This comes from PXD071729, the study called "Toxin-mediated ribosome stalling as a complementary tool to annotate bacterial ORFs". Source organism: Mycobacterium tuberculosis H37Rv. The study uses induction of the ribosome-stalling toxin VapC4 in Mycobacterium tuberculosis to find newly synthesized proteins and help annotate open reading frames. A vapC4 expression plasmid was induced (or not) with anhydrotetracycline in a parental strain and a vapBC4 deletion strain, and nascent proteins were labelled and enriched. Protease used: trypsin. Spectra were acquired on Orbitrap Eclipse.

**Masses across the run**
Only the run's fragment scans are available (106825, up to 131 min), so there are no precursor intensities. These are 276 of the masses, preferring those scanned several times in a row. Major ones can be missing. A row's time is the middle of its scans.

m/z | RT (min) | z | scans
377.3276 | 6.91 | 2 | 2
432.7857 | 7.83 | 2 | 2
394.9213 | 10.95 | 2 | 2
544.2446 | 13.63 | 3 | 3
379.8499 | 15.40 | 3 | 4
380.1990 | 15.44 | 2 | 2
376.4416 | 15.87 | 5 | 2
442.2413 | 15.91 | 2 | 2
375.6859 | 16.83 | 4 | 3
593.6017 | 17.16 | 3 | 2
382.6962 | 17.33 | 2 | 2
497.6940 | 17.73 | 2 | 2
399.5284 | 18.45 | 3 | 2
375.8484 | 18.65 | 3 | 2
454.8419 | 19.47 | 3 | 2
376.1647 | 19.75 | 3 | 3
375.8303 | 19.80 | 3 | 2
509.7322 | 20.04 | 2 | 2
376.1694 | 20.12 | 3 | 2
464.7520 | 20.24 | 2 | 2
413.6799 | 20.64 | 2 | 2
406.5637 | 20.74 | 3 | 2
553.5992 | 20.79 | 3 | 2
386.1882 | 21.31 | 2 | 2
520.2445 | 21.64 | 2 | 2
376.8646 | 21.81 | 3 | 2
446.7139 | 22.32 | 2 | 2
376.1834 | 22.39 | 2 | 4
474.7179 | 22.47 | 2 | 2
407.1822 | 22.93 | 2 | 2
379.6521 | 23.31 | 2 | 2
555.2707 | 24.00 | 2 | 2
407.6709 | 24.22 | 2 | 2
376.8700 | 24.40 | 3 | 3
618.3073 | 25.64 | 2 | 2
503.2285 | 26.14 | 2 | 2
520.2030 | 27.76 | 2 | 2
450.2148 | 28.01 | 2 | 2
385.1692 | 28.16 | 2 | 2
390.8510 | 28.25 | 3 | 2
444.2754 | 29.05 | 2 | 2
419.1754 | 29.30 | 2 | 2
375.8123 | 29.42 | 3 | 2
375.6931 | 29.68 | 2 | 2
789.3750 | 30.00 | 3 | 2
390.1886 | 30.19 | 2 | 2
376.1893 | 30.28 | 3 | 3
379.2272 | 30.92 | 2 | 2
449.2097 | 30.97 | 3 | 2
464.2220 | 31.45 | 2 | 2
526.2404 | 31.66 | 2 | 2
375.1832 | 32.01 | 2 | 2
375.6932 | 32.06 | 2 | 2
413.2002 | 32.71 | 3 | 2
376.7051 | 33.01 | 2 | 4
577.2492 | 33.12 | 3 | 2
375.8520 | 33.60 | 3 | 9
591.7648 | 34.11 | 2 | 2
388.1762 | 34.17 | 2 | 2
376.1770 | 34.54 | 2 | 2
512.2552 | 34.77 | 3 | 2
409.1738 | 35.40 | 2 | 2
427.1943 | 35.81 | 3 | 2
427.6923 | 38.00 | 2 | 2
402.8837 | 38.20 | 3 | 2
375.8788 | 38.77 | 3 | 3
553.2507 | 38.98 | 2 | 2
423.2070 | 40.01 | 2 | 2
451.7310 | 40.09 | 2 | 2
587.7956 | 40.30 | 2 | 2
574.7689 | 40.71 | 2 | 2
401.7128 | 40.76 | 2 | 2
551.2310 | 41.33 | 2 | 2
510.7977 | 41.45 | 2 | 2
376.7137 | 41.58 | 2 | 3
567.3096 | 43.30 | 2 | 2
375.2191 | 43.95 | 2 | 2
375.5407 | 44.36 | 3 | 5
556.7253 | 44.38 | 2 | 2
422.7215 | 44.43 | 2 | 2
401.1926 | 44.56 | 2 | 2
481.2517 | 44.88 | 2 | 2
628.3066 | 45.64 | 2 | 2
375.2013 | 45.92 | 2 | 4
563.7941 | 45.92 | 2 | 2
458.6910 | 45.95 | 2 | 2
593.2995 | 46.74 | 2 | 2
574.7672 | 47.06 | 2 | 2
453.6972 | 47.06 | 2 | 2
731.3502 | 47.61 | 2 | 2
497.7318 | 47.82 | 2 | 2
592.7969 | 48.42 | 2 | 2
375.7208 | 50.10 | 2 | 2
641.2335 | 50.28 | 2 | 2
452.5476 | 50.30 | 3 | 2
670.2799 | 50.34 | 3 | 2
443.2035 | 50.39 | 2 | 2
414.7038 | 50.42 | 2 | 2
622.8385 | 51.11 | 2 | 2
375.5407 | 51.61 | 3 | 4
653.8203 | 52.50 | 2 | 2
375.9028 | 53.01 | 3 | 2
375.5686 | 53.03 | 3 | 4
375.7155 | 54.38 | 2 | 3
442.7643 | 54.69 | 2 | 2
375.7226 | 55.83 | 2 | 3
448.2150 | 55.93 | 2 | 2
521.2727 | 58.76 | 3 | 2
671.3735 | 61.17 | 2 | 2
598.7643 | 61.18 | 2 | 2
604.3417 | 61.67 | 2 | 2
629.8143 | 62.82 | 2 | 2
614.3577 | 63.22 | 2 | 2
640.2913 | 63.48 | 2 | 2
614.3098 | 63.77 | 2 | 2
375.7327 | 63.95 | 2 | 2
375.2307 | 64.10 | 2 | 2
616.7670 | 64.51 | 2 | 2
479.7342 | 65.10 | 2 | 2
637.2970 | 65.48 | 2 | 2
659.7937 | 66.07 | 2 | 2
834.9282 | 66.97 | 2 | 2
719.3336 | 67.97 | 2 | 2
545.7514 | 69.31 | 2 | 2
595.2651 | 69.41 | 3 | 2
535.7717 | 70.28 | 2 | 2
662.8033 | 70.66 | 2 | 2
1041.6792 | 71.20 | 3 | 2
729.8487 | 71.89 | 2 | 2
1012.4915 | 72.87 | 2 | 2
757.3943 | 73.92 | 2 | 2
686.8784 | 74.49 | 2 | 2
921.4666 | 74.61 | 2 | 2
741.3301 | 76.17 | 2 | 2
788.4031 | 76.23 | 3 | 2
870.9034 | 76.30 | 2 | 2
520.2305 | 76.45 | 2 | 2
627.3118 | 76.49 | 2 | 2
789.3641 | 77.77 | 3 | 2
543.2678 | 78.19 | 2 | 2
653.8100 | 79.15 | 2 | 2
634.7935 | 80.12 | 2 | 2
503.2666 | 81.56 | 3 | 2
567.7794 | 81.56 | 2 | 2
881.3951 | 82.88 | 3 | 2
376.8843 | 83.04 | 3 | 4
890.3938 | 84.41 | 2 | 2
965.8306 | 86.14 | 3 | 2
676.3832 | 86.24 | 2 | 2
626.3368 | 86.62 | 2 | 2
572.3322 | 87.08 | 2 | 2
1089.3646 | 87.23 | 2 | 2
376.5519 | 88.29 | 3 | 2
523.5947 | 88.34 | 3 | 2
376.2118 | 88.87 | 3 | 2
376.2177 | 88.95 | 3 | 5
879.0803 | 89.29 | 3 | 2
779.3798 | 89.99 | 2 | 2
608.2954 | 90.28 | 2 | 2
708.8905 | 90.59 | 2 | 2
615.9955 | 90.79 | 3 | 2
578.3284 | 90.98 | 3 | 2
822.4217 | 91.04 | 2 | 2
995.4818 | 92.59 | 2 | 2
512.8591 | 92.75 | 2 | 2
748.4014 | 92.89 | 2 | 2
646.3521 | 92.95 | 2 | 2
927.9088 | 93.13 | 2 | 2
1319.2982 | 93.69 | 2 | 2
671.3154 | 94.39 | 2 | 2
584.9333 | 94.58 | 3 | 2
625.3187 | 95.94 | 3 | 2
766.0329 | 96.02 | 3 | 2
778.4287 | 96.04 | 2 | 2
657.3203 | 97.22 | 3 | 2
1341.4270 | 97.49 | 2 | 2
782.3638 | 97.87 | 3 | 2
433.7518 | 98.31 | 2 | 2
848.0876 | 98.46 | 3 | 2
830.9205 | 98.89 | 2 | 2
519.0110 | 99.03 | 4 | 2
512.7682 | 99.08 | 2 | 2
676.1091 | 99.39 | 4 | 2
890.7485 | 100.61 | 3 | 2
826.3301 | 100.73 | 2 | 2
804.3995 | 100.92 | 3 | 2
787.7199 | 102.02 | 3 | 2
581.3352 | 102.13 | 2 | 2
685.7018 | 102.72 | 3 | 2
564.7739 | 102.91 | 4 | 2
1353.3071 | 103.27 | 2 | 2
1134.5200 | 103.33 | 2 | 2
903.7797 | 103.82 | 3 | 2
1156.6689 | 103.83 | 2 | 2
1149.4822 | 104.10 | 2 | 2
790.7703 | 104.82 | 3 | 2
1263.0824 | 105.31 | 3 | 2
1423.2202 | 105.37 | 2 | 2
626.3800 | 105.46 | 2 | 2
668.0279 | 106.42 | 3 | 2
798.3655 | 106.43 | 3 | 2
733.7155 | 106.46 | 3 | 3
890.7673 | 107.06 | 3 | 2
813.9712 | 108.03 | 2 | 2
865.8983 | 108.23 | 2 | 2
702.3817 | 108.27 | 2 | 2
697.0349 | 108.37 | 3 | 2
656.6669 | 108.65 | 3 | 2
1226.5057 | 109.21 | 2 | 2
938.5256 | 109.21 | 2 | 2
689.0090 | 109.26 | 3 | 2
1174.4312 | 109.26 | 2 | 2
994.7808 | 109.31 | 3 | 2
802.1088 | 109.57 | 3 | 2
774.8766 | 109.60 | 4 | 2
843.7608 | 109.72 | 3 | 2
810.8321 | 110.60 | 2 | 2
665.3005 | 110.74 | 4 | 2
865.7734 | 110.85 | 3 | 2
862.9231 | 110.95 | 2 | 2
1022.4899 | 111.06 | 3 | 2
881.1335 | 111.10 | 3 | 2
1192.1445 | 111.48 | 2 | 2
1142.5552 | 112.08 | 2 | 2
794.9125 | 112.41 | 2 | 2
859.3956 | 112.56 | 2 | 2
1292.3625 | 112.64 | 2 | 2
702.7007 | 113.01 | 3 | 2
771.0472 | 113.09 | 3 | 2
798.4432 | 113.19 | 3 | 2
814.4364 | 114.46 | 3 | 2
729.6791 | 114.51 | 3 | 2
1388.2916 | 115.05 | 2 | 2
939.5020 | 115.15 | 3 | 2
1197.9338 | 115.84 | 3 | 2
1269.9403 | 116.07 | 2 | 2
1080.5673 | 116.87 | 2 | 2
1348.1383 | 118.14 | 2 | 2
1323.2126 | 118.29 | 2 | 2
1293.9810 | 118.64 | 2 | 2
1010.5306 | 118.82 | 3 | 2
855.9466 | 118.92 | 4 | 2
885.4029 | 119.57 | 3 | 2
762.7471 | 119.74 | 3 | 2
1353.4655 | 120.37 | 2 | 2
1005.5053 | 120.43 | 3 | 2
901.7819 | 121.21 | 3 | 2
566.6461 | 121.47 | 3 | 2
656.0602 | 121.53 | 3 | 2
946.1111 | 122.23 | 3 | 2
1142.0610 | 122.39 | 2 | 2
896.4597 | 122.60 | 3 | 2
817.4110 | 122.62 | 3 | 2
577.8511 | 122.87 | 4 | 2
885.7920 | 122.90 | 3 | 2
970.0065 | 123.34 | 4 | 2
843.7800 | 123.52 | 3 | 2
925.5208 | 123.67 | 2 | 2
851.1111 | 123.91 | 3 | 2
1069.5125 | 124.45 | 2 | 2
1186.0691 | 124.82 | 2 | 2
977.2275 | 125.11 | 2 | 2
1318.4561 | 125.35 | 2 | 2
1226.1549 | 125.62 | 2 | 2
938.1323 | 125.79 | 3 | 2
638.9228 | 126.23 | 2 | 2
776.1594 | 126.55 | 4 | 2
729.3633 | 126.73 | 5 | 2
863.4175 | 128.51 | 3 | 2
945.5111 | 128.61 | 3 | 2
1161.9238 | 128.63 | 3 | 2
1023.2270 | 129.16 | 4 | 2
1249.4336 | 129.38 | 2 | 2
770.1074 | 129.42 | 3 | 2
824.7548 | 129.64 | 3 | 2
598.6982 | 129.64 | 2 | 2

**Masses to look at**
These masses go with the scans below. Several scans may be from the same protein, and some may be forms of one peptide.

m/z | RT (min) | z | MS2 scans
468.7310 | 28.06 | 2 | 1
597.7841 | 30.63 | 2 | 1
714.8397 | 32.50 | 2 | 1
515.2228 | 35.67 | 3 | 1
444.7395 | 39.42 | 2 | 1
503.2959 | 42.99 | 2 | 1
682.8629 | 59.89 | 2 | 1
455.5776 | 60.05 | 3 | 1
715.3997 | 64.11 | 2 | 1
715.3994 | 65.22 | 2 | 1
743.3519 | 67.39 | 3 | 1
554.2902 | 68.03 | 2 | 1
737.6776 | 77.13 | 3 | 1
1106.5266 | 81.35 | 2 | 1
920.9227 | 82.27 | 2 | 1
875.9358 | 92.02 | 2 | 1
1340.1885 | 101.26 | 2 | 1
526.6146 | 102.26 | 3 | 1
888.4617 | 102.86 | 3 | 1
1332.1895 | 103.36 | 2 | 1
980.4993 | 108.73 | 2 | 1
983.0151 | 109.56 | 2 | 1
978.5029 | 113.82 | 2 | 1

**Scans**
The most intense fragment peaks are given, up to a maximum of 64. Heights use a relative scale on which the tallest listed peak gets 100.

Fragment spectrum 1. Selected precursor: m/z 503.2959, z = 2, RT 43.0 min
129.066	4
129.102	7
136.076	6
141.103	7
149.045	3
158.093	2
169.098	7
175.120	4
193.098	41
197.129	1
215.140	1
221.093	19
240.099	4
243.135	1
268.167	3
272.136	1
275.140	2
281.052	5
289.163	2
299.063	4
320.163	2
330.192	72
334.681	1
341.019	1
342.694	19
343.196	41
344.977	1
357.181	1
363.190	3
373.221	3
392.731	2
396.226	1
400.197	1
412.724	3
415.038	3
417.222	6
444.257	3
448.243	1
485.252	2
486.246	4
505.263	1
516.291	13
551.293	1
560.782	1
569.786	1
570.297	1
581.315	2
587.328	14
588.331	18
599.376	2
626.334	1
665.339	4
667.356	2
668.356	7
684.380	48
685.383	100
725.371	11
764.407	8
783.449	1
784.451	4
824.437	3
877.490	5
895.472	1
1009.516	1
Peak assignments:
mz,ion
175.120,y1
551.293,y5
665.339,y6
764.407,y7
877.490,y8
158.093,y1-NH3
Proposed sequence: KLVNAGFTR, probable, 90%
Apparently also in the isolation window: GYVPAVQNR/2 at m/z 502.27, with b2 221.093, y2 289.163, b3 320.163, y3 417.222, y4 516.291, y5 587.328, y6 684.380, y7 783.449

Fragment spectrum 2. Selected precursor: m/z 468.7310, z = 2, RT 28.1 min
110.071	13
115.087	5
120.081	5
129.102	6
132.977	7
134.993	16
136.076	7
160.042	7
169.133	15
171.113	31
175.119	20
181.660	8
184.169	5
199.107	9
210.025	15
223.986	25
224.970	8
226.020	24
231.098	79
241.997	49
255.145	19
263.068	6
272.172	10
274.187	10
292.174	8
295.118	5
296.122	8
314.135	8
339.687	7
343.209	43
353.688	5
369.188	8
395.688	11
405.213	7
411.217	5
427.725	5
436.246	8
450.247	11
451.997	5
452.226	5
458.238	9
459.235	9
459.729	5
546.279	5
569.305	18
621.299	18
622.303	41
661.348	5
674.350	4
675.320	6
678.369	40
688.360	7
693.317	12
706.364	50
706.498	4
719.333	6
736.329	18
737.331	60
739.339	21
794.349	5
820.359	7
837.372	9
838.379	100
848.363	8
Peak assignments:
mz,ion
231.098,y2
369.188,b3
569.305,b5
706.364,b6
353.688,b6^2
688.360,b6-H2O
678.369,a6
459.729,prec-H2O^2
110.071,immonium H
Proposed sequence: RPDLSHPD, probable, 85%; alternatively another sequence or form, outside chance, 15%
Apparently also in the isolation window: PTDYDAPR/2 at m/z 467.72, with y1 175.119, b2 199.107, y2 272.172, b3 314.135, y3 343.209, y4 458.238, y5 621.299, y6 736.329, y7 837.372

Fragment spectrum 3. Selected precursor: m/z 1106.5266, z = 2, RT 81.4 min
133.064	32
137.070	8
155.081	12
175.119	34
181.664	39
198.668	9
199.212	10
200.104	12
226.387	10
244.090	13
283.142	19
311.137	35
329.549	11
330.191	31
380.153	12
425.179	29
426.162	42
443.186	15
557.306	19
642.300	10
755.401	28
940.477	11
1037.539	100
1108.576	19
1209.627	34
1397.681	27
Peak assignments:
mz,ion
175.119,y1
557.306,y5
755.401,y7
940.477,y10
1037.539,y11
1108.576,y12
1209.627,y13
1397.681,y15
200.104,b2
443.186,b4
311.137,b3-NH3
425.179,b4-H2O
426.162,b4-NH3
155.081,int(PG)
283.142,int(APGG)
Proposed sequence: QAQDVSWGMTAPGGAPTPVADR, probable, 90%

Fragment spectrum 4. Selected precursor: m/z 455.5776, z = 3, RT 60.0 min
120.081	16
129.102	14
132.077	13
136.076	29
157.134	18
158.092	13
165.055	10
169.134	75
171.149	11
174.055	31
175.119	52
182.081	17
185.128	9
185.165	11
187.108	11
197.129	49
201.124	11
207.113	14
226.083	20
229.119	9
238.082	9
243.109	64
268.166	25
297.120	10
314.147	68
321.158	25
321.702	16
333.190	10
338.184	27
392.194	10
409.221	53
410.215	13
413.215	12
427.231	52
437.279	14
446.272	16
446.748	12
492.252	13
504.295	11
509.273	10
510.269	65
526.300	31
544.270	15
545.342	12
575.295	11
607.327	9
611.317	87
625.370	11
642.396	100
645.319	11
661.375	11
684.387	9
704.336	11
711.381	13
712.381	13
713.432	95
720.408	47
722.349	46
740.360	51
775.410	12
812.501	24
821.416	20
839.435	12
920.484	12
Peak assignments:
mz,ion
175.119,y1
338.184,y2
409.221,y3
510.269,y4
611.317,y5
740.360,y6
839.435,y7
243.109,b2
314.147,b3
427.231,b4
526.300,b5
625.370,b6
158.092,y1-NH3
321.158,y2-NH3
392.194,y3-NH3
722.349,y6-H2O
821.416,y7-H2O
920.484,y8-H2O
226.083,b2-NH3
297.120,b3-NH3
509.273,b5-NH3
157.134,int(AI-CO)
185.128,int(AI)
201.124,int(VE-CO)
229.119,int(VE)
136.076,immonium Y
Proposed sequence: NQAIVVETTAYR, secure, 99%

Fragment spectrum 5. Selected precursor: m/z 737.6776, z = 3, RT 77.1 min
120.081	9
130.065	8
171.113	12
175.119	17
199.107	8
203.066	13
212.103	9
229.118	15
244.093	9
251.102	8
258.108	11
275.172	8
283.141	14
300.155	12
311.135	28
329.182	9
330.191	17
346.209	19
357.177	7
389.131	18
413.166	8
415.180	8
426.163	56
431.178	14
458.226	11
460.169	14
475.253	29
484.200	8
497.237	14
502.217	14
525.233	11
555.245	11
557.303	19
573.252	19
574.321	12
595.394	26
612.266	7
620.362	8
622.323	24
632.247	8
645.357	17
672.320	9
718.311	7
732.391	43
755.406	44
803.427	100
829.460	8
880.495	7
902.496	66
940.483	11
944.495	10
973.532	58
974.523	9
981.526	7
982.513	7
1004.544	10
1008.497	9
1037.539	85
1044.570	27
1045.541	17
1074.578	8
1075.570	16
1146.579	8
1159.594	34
Against scan 3, the neutral mass is about 1.03 Da lighter. The peaks in common include that scan's y1, y5, y7, y10 and y11.
Peak assignments:
mz,ion
175.119,y1
557.303,y5
755.406,y7
940.483,y10
1037.539,y11
311.135,b3
426.163,b4
525.233,b5
612.266,b6
283.141,a3
497.237,a5
212.103,int(PGG)
Proposed sequence: (-17.03)-QAQDVSWGM(+15.99)TAPGGAPTPVADR, probable, 90%
Apparently also in the isolation window: SDIDAAVASAVEAQK/2 at m/z 737.87, with b2 203.066, y2 275.172, y3 346.209, b4 431.178, y4 475.253, b5 502.217, b6 573.252, y5 574.321, y6 645.357, b7 672.320, y7 732.391, y8 803.427, y9 902.496, y10 973.532, y11 1044.570, y12 1159.594

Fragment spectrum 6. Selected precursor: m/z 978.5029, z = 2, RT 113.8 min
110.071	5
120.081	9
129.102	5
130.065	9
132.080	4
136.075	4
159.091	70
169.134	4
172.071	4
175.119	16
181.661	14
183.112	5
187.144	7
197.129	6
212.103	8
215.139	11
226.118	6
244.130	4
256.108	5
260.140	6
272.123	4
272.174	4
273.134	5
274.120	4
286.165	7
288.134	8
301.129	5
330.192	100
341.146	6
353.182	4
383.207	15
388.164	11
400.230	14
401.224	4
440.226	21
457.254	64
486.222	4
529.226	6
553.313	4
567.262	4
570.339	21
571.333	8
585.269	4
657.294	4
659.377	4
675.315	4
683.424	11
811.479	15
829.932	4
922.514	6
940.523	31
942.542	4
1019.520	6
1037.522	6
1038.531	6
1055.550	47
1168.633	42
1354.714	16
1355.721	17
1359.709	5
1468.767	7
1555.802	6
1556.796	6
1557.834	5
Peak assignments:
mz,ion
175.119,y1
400.230,y3
457.254,y4
570.339,y5
683.424,y6
811.479,y7
940.523,y8
1055.550,y9
1168.633,y10
1354.714,y11
1468.767,y12
1555.802,y13
215.139,b2
401.224,b3
1556.796,b13
440.226,y4-NH3
553.313,y5-NH3
922.514,y8-H2O
1038.531,y9-NH3
197.129,b2-H2O
383.207,b3-H2O
585.269,b5-NH3
187.144,a2
226.118,int(PQ)
256.108,int(WS-H2O)
260.140,int(TW-CO)
273.134,int(NW-CO)
274.120,int(WS)
288.134,int(TW)
301.129,int(NW)
388.164,int(WSN)
486.222,int(IDEQ)
159.091,immonium W
1355.721,y11 M+1
Proposed sequence: ITWSNWIDEQLLGPQR, secure, 99%

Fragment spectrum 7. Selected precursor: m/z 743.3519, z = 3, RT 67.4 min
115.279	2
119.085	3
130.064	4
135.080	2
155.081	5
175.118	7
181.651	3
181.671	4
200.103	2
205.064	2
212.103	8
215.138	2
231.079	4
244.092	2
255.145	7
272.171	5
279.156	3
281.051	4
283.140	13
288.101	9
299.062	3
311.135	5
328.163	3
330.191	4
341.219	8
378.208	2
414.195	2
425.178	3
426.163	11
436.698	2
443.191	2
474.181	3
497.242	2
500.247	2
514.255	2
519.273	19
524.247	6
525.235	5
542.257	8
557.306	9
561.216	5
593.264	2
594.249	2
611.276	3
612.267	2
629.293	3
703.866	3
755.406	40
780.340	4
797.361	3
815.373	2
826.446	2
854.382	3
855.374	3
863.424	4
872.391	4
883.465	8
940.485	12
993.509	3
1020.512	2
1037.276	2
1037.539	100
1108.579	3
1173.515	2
Compared with scan 3, the neutral mass is about 16.00 Da heavier. The peaks in common include that scan's b2, b4, y1, y5, y7, y10, y11 and y12.
Peak assignments:
mz,ion
175.118,y1
557.306,y5
279.156,y5^2
755.406,y7
378.208,y7^2
826.446,y8
883.465,y9
940.485,y10
1037.539,y11
519.273,y11^2
1108.579,y12
200.103,b2
328.163,b3
443.191,b4
542.257,b5
629.293,b6
815.373,b7
872.391,b8
1020.512,y11-NH3
311.135,b3-NH3
425.178,b4-H2O
426.163,b4-NH3
524.247,b5-H2O
525.235,b5-NH3
611.276,b6-H2O
612.267,b6-NH3
797.361,b7-H2O
854.382,b8-H2O
855.374,b8-NH3
155.081,int(PG)
205.064,int(GM(+15.99))
212.103,int(PGG)
244.092,int(QD)
283.140,int(APGG)
Proposed sequence: QAQDVSWGM(+15.99)TAPGGAPTPVADR, secure, 99%

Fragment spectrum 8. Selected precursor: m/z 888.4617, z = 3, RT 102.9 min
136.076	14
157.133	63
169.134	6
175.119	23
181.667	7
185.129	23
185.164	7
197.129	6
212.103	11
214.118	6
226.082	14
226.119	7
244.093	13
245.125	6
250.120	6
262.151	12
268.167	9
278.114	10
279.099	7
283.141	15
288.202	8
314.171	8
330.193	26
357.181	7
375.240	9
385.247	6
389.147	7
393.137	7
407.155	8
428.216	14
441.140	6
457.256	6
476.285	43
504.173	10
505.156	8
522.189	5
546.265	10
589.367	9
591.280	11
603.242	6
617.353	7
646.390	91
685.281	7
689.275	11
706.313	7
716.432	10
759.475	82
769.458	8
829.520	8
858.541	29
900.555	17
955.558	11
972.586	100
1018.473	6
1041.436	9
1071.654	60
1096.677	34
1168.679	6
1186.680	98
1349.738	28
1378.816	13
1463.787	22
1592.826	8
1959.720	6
Peak assignments:
mz,ion
175.119,y1
288.202,y2
617.353,y5
716.432,y6
829.520,y7
900.555,y8
1096.677,y10
1378.816,y13
1041.436,b9-NH3
Proposed sequence: MLPETNQDEVQPNAPVALVTVEIR, probable, 90%
Apparently also in the isolation window: AIENYDVNVIGITLSR/2 at m/z 888.98, with b2 185.129, y2 262.151, b3 314.171, b4 428.216, y4 476.285, y5 589.367, b5 591.280, y6 646.390, y7 759.475, y8 858.541, y9 972.586, y10 1071.654, y11 1186.680, y12 1349.738, y13 1463.787, y14 1592.826

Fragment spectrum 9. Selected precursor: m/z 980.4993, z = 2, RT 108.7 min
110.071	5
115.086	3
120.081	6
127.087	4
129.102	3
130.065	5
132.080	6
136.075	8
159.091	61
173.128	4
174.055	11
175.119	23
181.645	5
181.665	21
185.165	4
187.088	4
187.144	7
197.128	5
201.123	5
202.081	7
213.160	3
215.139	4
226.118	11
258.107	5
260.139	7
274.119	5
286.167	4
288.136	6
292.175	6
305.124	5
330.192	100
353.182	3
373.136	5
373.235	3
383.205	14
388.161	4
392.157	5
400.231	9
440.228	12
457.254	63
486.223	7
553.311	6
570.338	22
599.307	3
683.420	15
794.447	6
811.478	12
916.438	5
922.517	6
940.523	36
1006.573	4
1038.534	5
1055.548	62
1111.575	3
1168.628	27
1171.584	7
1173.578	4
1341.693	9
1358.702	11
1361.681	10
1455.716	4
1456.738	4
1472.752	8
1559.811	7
Against scan 6, the neutral mass is about 3.99 Da heavier. Shared peaks include scan 6's y3, y4, y5, y6, y7, y8, y9 and y10. Shifted by that mass: that scan's y11 to 1358.702, y12 to 1472.752.
Peak assignments:
mz,ion
175.119,y1
400.231,y3
457.254,y4
570.338,y5
683.420,y6
811.478,y7
940.523,y8
1055.548,y9
1168.628,y10
1358.702,y11
1472.752,y12
215.139,b2
440.228,y4-NH3
553.311,y5-NH3
794.447,y7-NH3
922.517,y8-H2O
1341.693,y11-NH3
1455.716,y12-NH3
197.128,b2-H2O
383.205,b3-H2O
187.144,a2
202.081,int(SN)
226.118,int(PQ)
258.107,int(EQ)
260.139,int(TW-CO)
274.119,int(WS)
288.136,int(TW)
305.124,int(NW(+3.99))
373.136,int(DEQ)
388.161,int(WSN)
392.157,int(SNW(+3.99))
486.223,int(IDEQ)
159.091,immonium W
Proposed sequence: ITWSNW(+3.99)IDEQLLGPQR, probable, 90%

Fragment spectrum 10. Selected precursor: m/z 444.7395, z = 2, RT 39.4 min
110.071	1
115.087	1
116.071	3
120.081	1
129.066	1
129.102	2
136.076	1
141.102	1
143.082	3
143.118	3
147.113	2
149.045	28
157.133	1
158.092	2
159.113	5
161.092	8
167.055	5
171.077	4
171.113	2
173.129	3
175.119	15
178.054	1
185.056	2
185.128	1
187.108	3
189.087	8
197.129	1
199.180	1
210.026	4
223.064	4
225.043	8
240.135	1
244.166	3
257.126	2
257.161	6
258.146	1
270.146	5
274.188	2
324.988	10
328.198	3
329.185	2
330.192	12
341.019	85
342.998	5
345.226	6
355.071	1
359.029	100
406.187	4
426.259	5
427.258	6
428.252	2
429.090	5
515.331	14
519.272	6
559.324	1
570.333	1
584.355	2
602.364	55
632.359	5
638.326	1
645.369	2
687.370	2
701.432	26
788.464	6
Peak assignments:
mz,ion
175.119,y1
406.187,y3
519.272,y4
632.359,y5
129.066,b2
257.126,b3
158.092,y1-NH3
Proposed sequence: AGQLIC(+57.02)AR, uncertain, 50%; alternatively another sequence or form, uncertain, 50%
Apparently also in the isolation window: TSVSAVAVR/2 at m/z 445.26, with b2 189.087, y2 274.188, y3 345.226, y5 515.331, y6 602.364, y7 701.432, y8 788.464

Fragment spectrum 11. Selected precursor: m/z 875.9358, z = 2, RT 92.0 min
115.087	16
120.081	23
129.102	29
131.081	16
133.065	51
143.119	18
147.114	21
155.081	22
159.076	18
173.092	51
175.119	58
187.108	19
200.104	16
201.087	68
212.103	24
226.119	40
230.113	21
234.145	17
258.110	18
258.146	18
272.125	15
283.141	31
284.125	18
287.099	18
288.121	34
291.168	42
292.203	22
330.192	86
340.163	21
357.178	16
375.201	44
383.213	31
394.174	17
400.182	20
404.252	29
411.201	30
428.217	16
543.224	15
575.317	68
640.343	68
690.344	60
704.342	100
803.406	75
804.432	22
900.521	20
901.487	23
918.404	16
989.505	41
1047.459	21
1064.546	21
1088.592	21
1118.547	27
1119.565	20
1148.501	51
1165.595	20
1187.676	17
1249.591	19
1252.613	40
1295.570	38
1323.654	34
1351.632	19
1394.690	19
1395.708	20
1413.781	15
Peak assignments:
mz,ion
175.119,y1
375.201,y3
901.487,y8
1064.546,y9
1165.595,y10
1252.613,y11
1323.654,y12
1394.690,y13
357.178,b4
428.217,b5
258.146,a3
Proposed sequence: N(+0.98)GLAAASTYQAVIDAER, probable, 95%

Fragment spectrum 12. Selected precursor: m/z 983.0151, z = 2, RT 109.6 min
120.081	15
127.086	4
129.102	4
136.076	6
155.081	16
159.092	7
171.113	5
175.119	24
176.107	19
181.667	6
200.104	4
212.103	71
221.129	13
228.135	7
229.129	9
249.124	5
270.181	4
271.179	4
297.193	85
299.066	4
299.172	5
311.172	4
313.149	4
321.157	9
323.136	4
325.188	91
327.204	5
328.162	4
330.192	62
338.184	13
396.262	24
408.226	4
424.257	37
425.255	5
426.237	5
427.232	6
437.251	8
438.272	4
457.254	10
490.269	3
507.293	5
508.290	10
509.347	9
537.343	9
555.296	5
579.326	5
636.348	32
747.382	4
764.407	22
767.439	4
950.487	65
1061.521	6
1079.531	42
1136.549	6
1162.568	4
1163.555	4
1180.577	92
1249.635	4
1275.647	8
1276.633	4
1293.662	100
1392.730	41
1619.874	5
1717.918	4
Peak assignments:
mz,ion
175.119,y1
338.184,y2
437.251,y3
508.290,y4
579.326,y5
636.348,y6
764.407,y7
950.487,y8
1079.531,y9
1180.577,y10
1293.662,y11
1392.730,y12
249.124,b2
321.157,y2-NH3
747.382,y7-NH3
1061.521,y9-H2O
1162.568,y10-H2O
1163.555,y10-NH3
1275.647,y11-H2O
1276.633,y11-NH3
555.296,b6-H2O
221.129,a2
127.086,int(PG-CO)
155.081,int(PG)
171.113,int(GL)
200.104,int(GAA)
212.103,int(PGG)
228.135,int(GGL)
270.181,int(GLV)
299.172,int(GAAV)
313.149,int(TPGG)
325.188,int(PGGL)
327.204,int(GGLV)
328.162,int(QGAA)
424.257,int(PGGLV)
537.343,int(PGGLVL)
120.081,immonium F
136.076,immonium Y
159.092,immonium W
Proposed sequence: FTPGGLVLTEWQGAAVYR, secure, 99%

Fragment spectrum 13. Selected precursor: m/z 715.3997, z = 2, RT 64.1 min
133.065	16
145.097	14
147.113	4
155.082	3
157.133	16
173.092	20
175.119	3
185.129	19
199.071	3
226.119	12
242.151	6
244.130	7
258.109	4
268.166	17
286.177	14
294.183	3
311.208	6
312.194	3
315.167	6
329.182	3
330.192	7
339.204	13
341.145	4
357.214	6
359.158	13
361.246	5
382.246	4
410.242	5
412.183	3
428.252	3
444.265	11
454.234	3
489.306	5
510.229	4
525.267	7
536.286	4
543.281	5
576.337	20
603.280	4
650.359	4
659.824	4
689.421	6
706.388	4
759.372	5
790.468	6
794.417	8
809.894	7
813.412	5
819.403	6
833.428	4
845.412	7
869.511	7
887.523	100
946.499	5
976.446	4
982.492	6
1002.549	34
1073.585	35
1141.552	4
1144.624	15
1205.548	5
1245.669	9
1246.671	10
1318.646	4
Peak assignments:
mz,ion
147.113,y1
361.246,y3
489.306,y4
576.337,y5
689.421,y6
790.468,y7
887.523,y8
444.265,y8^2
1002.549,y9
1073.585,y10
1144.624,y11
1245.669,y12
185.129,b2
286.177,b3
357.214,b4
428.252,b5
543.281,b6
869.511,y8-H2O
268.166,b3-H2O
339.204,b4-H2O
410.242,b5-H2O
525.267,b6-H2O
157.133,a2
145.097,int(AT-CO)
155.082,int(AT-H2O)
173.092,int(AT)
226.119,int(ATA-H2O)
244.130,int(ATA)
258.109,int(AAD)
294.183,int(PTI-H2O)
312.194,int(PTI)
315.167,int(ATAA)
329.182,int(ISQ)
359.158,int(TAAD)
1246.671,y12 M+1
Proposed sequence: LATAADPTISQTLK, secure, 99%

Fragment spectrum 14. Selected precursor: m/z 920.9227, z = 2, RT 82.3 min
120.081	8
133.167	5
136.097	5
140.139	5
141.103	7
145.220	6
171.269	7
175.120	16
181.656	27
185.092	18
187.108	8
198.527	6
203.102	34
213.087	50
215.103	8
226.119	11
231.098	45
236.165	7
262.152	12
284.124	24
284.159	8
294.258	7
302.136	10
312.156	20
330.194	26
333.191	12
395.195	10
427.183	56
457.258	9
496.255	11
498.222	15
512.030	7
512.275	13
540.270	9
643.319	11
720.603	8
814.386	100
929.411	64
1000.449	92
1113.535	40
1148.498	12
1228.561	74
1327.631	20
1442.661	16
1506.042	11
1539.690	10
Peak assignments:
mz,ion
175.120,y1
262.152,y2
333.191,y3
496.255,y4
643.319,y5
814.386,y7
929.411,y8
1000.449,y9
1113.535,y10
1228.561,y11
1327.631,y12
1442.661,y13
1539.690,y14
231.098,b2
302.136,b3
213.087,b2-H2O
284.124,b3-H2O
203.102,a2
187.108,int(DV-CO)
215.103,int(DV)
312.156,int(PDV)
427.183,int(PDVD)
540.270,int(PDVDL)
120.081,immonium F
Proposed sequence: TEAPDVDLADGNFYASR, secure, 99%

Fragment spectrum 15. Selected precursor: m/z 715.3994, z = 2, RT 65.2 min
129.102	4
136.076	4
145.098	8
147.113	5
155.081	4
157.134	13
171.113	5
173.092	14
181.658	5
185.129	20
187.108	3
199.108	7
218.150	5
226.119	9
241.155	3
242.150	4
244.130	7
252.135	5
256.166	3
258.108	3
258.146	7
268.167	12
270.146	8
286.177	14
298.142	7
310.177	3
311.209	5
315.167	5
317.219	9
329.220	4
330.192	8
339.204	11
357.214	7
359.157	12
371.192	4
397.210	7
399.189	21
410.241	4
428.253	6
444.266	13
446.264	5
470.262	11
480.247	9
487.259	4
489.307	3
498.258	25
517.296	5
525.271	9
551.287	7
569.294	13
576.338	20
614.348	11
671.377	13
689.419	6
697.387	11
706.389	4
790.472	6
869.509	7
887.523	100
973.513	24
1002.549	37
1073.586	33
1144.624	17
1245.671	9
Same precursor as scan 13. Shared peaks include scan 13's y6, y7, y8, y8^2, y9, y10, y11 and y12.
Peak assignments:
mz,ion
147.113,y1
489.307,y4
576.338,y5
689.419,y6
790.472,y7
887.523,y8
444.266,y8^2
1002.549,y9
1073.586,y10
1144.624,y11
1245.671,y12
185.129,b2
286.177,b3
357.214,b4
428.253,b5
129.102,y1-H2O
869.509,y8-H2O
268.167,b3-H2O
339.204,b4-H2O
410.241,b5-H2O
525.271,b6-H2O
157.134,a2
329.220,a4
706.389,prec-H2O^2
145.098,int(AT-CO)
155.081,int(AT-H2O)
171.113,int(PT-CO)
173.092,int(AT)
199.108,int(PT)
226.119,int(ATA-H2O)
244.130,int(ATA)
258.108,int(AAD)
315.167,int(ATAA)
359.157,int(TAAD)
Proposed sequence: LATAADPTISQTLK, secure, 99%

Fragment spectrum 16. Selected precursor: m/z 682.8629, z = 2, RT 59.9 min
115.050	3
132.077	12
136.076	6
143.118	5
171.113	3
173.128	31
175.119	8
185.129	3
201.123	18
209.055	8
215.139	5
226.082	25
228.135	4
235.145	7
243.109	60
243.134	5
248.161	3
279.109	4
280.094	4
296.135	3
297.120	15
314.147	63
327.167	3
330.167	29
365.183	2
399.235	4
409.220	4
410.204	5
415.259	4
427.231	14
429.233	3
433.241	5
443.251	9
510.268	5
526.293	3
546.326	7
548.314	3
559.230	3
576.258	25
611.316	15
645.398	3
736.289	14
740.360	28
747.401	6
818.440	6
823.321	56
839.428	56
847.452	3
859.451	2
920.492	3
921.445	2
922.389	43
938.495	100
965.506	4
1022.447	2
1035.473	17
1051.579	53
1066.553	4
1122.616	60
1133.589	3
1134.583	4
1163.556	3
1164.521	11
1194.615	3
Same neutral mass as scan 4, in a different charge state and at about the same time. The peaks in common include scan 4's b3, b4, y1, y3, y4, y5, y6 and y7.
Peak assignments:
mz,ion
175.119,y1
409.220,y3
510.268,y4
611.316,y5
740.360,y6
839.428,y7
938.495,y8
1051.579,y9
1122.616,y10
243.109,b2
314.147,b3
427.231,b4
920.492,y8-H2O
226.082,b2-NH3
296.135,b3-H2O
297.120,b3-NH3
410.204,b4-NH3
399.235,a4
185.129,int(AI)
429.233,int(VVET)
136.076,immonium Y
Proposed sequence: NQAIVVETTAYR, secure, 99%
Apparently also in the isolation window: SLEIVSC(+57.02)PSC(+57.02)GR/2 at m/z 682.82, with b2 201.123, b3 330.167, b4 443.251, y5 576.258, y6 736.289, y7 823.321, y8 922.389, y9 1035.473, y10 1164.521

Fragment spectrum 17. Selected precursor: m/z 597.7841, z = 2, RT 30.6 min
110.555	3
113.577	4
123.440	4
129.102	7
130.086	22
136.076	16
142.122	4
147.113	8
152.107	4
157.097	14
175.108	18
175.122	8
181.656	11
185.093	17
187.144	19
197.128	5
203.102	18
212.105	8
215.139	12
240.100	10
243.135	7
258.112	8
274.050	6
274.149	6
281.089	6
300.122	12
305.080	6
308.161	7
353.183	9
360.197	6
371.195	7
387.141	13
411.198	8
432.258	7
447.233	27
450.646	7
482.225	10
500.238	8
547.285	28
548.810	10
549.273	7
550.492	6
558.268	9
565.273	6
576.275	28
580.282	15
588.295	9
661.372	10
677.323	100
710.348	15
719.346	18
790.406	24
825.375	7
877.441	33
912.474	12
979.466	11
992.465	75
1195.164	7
Peak assignments:
mz,ion
175.122,y1
360.197,y3
447.233,y4
576.275,y5
677.323,y6
790.406,y7
877.441,y8
992.465,y9
203.102,b2
558.268,y5-H2O
185.093,b2-H2O
300.122,b3-H2O
500.238,b5-H2O
175.108,a2
187.144,int(LT-CO)
197.128,int(LT-H2O)
215.139,int(LT)
Proposed sequence: TTDSLTESANR, secure, 99%

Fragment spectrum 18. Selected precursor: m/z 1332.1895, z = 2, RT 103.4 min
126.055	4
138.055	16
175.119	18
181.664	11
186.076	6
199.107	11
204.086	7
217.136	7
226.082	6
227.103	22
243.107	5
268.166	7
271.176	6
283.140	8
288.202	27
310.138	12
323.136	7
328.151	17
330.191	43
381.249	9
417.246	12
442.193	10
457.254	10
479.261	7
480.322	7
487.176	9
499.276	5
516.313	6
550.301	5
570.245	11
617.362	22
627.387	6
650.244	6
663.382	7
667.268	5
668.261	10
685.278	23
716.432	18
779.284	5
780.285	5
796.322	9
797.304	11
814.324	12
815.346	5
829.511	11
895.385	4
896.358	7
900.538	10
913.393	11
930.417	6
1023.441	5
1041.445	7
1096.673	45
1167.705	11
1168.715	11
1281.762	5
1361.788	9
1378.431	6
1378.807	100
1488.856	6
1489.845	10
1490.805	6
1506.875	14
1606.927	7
The same neutral mass as scan 8, in a different charge state. The peaks in common include scan 8's y1, y2, y5, y6, y7, y8, y10 and y13.
Peak assignments:
mz,ion
175.119,y1
288.202,y2
417.246,y3
516.313,y4
617.362,y5
716.432,y6
829.511,y7
900.538,y8
1096.673,y10
1167.705,y11
1281.762,y12
1378.807,y13
1506.875,y14
271.176,y2-NH3
1361.788,y13-NH3
1488.856,y14-H2O
1489.845,y14-NH3
217.136,a2
199.107,int(PE-CO)
227.103,int(PE)
243.107,int(NQ)
268.166,int(APV)
283.140,int(PNA)
310.138,int(PET-H2O)
328.151,int(PET)
381.249,int(PVAL)
442.193,int(PETN)
479.261,int(PNAPV)
480.322,int(PVALV)
487.176,int(NQDE)
550.301,int(PNAPVA)
685.278,int(PETNQD)
1168.715,y11 M+1
Proposed sequence: MLPETNQDEVQPNAPVALVTVEIR, secure, 99%

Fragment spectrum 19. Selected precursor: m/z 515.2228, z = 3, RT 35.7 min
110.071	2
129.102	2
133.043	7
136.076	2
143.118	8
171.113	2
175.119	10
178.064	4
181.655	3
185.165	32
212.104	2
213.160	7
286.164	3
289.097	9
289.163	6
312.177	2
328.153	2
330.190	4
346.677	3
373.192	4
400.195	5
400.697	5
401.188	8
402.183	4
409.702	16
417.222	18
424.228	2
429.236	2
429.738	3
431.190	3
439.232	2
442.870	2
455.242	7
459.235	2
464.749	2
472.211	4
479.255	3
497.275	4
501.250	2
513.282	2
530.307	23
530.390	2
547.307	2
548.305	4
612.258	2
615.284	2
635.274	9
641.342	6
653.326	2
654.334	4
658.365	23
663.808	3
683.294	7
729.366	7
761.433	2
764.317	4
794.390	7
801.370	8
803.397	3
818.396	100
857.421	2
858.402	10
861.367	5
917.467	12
Peak assignments:
mz,ion
175.119,y1
312.177,y2
472.211,y3
635.274,y4
764.317,y5
861.367,y6
431.190,y6^2
612.258,b6
683.294,b7
110.071,immonium H
133.043,immonium C(cam)
136.076,immonium Y
Proposed sequence: GGSHLC(+57.02)APEYC(+57.02)HR, probable, 90%
Apparently also in the isolation window: LVC(+57.02)QIQNR/2 at m/z 515.78, with b2 213.160, y2 289.163, b3 373.192, y3 417.222, b4 501.250, y4 530.307, y5 658.365, y6 818.396, y7 917.467

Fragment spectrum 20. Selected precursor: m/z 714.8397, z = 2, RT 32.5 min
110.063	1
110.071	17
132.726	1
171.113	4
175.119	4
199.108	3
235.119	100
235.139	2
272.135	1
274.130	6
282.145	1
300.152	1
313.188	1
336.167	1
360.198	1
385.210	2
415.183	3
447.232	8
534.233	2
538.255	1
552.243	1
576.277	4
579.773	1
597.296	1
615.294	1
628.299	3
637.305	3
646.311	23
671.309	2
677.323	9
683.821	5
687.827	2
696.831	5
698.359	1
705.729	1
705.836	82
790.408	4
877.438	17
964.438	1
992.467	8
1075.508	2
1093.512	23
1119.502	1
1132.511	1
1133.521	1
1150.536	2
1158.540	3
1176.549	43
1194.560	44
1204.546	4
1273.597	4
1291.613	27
Against scan 17, the neutral mass is about 234.11 Da heavier. Shared peaks include that scan's y1, y3, y4, y5, y6, y7, y8 and y9.
Peak assignments:
mz,ion
175.119,y1
360.198,y3
447.232,y4
576.277,y5
677.323,y6
790.408,y7
877.438,y8
992.467,y9
1093.512,y10
1194.560,y11
1291.613,y12
646.311,y12^2
235.119,b2
336.167,b3
552.243,b5
272.135,y2-NH3
1075.508,y10-H2O
538.255,y10-H2O^2
1176.549,y11-H2O
1273.597,y12-H2O
637.305,y12-H2O^2
534.233,b5-H2O
964.438,b9-H2O
705.836,prec-H2O^2
171.113,int(PT-CO)
199.108,int(PT)
415.183,int(PTTD)
110.071,immonium H
Proposed sequence: HPTTDSLTESANR, secure, 99%

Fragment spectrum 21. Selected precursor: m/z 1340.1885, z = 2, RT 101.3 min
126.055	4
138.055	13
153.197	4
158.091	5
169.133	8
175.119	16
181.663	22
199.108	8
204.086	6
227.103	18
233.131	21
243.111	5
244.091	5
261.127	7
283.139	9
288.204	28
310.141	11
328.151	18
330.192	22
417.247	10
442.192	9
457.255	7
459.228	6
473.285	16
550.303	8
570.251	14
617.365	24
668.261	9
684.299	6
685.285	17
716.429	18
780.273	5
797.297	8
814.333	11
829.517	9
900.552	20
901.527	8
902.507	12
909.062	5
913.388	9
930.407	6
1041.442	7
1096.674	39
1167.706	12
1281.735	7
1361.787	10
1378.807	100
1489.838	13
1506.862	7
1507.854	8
Relative to scan 18, this peptide measures about 16.00 Da heavier. The peaks in common include that scan's y5, y6, y7, y8, y10, y11, y13 and y14.
Peak assignments:
mz,ion
175.119,y1
288.204,y2
417.247,y3
617.365,y5
716.429,y6
829.517,y7
900.552,y8
1096.674,y10
1167.706,y11
1378.807,y13
1506.862,y14
261.127,b2
158.091,y1-NH3
1361.787,y13-NH3
1489.838,y14-NH3
684.299,b6-H2O
685.285,b6-NH3
233.131,a2
199.108,int(PE-CO)
227.103,int(PE)
243.111,int(NQ)
244.091,int(QD)
283.139,int(PNA)
310.141,int(PET-H2O)
328.151,int(PET)
442.192,int(PETN)
550.303,int(PNAPVA)
570.251,int(PETNQ)
1507.854,y14 M+1
Proposed sequence: M(+15.99)LPETNQDEVQPNAPVALVTVEIR, secure, 99%

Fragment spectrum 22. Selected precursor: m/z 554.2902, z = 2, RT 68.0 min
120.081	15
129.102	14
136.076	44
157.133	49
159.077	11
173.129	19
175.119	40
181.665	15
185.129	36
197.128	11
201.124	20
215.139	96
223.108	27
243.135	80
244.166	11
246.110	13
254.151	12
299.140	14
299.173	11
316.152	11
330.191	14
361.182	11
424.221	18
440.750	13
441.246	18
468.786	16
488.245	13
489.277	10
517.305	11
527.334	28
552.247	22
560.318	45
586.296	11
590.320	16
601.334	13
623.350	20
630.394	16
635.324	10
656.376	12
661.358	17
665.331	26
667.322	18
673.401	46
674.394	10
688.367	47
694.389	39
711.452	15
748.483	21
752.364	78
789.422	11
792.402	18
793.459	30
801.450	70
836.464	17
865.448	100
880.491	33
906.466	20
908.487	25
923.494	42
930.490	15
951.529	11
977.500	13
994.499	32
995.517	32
Peak assignments:
mz,ion
175.119,y1
552.247,y4
665.331,y5
752.364,y6
865.448,y7
994.499,y8
243.135,b2
488.245,y4-CH4SO
601.334,y5-CH4SO
688.367,y6-CH4SO
801.450,y7-CH4SO
424.221,y7-H2O^2
930.490,y8-CH4SO
215.139,a2
Proposed sequence: LELSLM(+15.99)TER, secure, 99%

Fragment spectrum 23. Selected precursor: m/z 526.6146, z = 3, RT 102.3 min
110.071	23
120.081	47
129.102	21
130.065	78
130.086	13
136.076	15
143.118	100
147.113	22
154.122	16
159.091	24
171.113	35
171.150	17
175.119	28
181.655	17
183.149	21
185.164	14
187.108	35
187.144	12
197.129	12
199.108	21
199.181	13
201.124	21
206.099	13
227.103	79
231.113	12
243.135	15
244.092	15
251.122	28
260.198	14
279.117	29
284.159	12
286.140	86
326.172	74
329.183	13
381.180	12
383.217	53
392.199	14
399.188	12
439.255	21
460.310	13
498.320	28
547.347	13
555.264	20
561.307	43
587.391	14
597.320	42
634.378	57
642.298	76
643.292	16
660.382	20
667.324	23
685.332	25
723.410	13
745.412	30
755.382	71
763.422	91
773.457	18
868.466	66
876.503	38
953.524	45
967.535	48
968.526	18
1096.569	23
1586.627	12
Peak assignments:
mz,ion
175.119,y1
383.217,y3
555.264,y5
642.298,y6
755.382,y7
868.466,y8
967.535,y9
1096.569,y10
597.320,y11^2
171.113,b2
286.140,b3
143.118,a2
326.172,int(VPE)
439.255,int(PEVL)
110.071,immonium H
Proposed sequence: GLDVPEVLLSGDHAR, secure, 99%
Apparently also in the isolation window: QSLSWTLESSSLLK/3 at m/z 526.95, with y1 147.113, y2 260.198, b3 329.183, y5 547.347, y6 634.378, y7 763.422, y8 876.503

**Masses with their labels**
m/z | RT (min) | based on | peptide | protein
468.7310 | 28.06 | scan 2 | RPDLSHPD | trmD
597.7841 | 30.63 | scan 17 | TTDSLTESANR | Conserved protein (O53842)
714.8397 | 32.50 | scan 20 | HPTTDSLTESANR | Conserved protein (O53842)
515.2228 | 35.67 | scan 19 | GGSHLC(+57.02)APEYC(+57.02)HR | Rv0712
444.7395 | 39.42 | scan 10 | AGQLIC(+57.02)AR (uncertain) | Uncharacterized protein (I6Y897), if the peptide is right
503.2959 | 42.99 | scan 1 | KLVNAGFTR | cyp142
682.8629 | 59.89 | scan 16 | NQAIVVETTAYR | Conserved protein (O53842)
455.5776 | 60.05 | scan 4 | NQAIVVETTAYR | Conserved protein (O53842)
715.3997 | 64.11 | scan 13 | LATAADPTISQTLK | Rv0712
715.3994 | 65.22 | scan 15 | LATAADPTISQTLK | Rv0712
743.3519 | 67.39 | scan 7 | QAQDVSWGM(+15.99)TAPGGAPTPVADR | Conserved protein (O53842)
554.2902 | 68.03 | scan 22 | LELSLM(+15.99)TER | cyp142
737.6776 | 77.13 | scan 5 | (-17.03)-QAQDVSWGM(+15.99)TAPGGAPTPVADR | Conserved protein (O53842)
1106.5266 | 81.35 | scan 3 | QAQDVSWGMTAPGGAPTPVADR | Conserved protein (O53842)
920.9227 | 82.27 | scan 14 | TEAPDVDLADGNFYASR | cyp142
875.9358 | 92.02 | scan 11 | N(+0.98)GLAAASTYQAVIDAER | cyp142
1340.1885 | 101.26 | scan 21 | M(+15.99)LPETNQDEVQPNAPVALVTVEIR | Conserved protein (O53842)
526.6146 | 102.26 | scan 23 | GLDVPEVLLSGDHAR | trmD
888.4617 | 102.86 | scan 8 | MLPETNQDEVQPNAPVALVTVEIR | Conserved protein (O53842)
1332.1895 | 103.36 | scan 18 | MLPETNQDEVQPNAPVALVTVEIR | Conserved protein (O53842)
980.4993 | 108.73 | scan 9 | ITWSNW(+3.99)IDEQLLGPQR | Conserved protein (O53842)
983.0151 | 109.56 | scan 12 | FTPGGLVLTEWQGAAVYR | Conserved protein (O53842)
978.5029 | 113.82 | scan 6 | ITWSNWIDEQLLGPQR | Conserved protein (O53842)

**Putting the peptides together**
- Scans 1, 11, 14 and 22: 4 peptides of Steroid C26-monooxygenase (cyp142, P9WPL5). These scans cover residues 2-18, 38-54, 88-96 and 348-356 of its 398 residues.
- Scans 2 and 23: 2 peptides of tRNA (guanine-N(1)-)-methyltransferase (trmD, P9WFY7). These scans cover residues 192-206 and 223-230 of its 230 residues.
- Scans 3, 4, 5, 6, 7, 8, 9, 12, 16, 17, 18, 20 and 21: 7 peptides of Conserved protein (Rv0831c, O53842). These scans cover residues 1-37, 52-73, 90-101 and 147-180 of its 271 residues.
- Scans 13, 15 and 19: 2 peptides of Formylglycine-generating enzyme (Rv0712, I6Y8I5). These scans cover residues 244-270 of its 299 residues.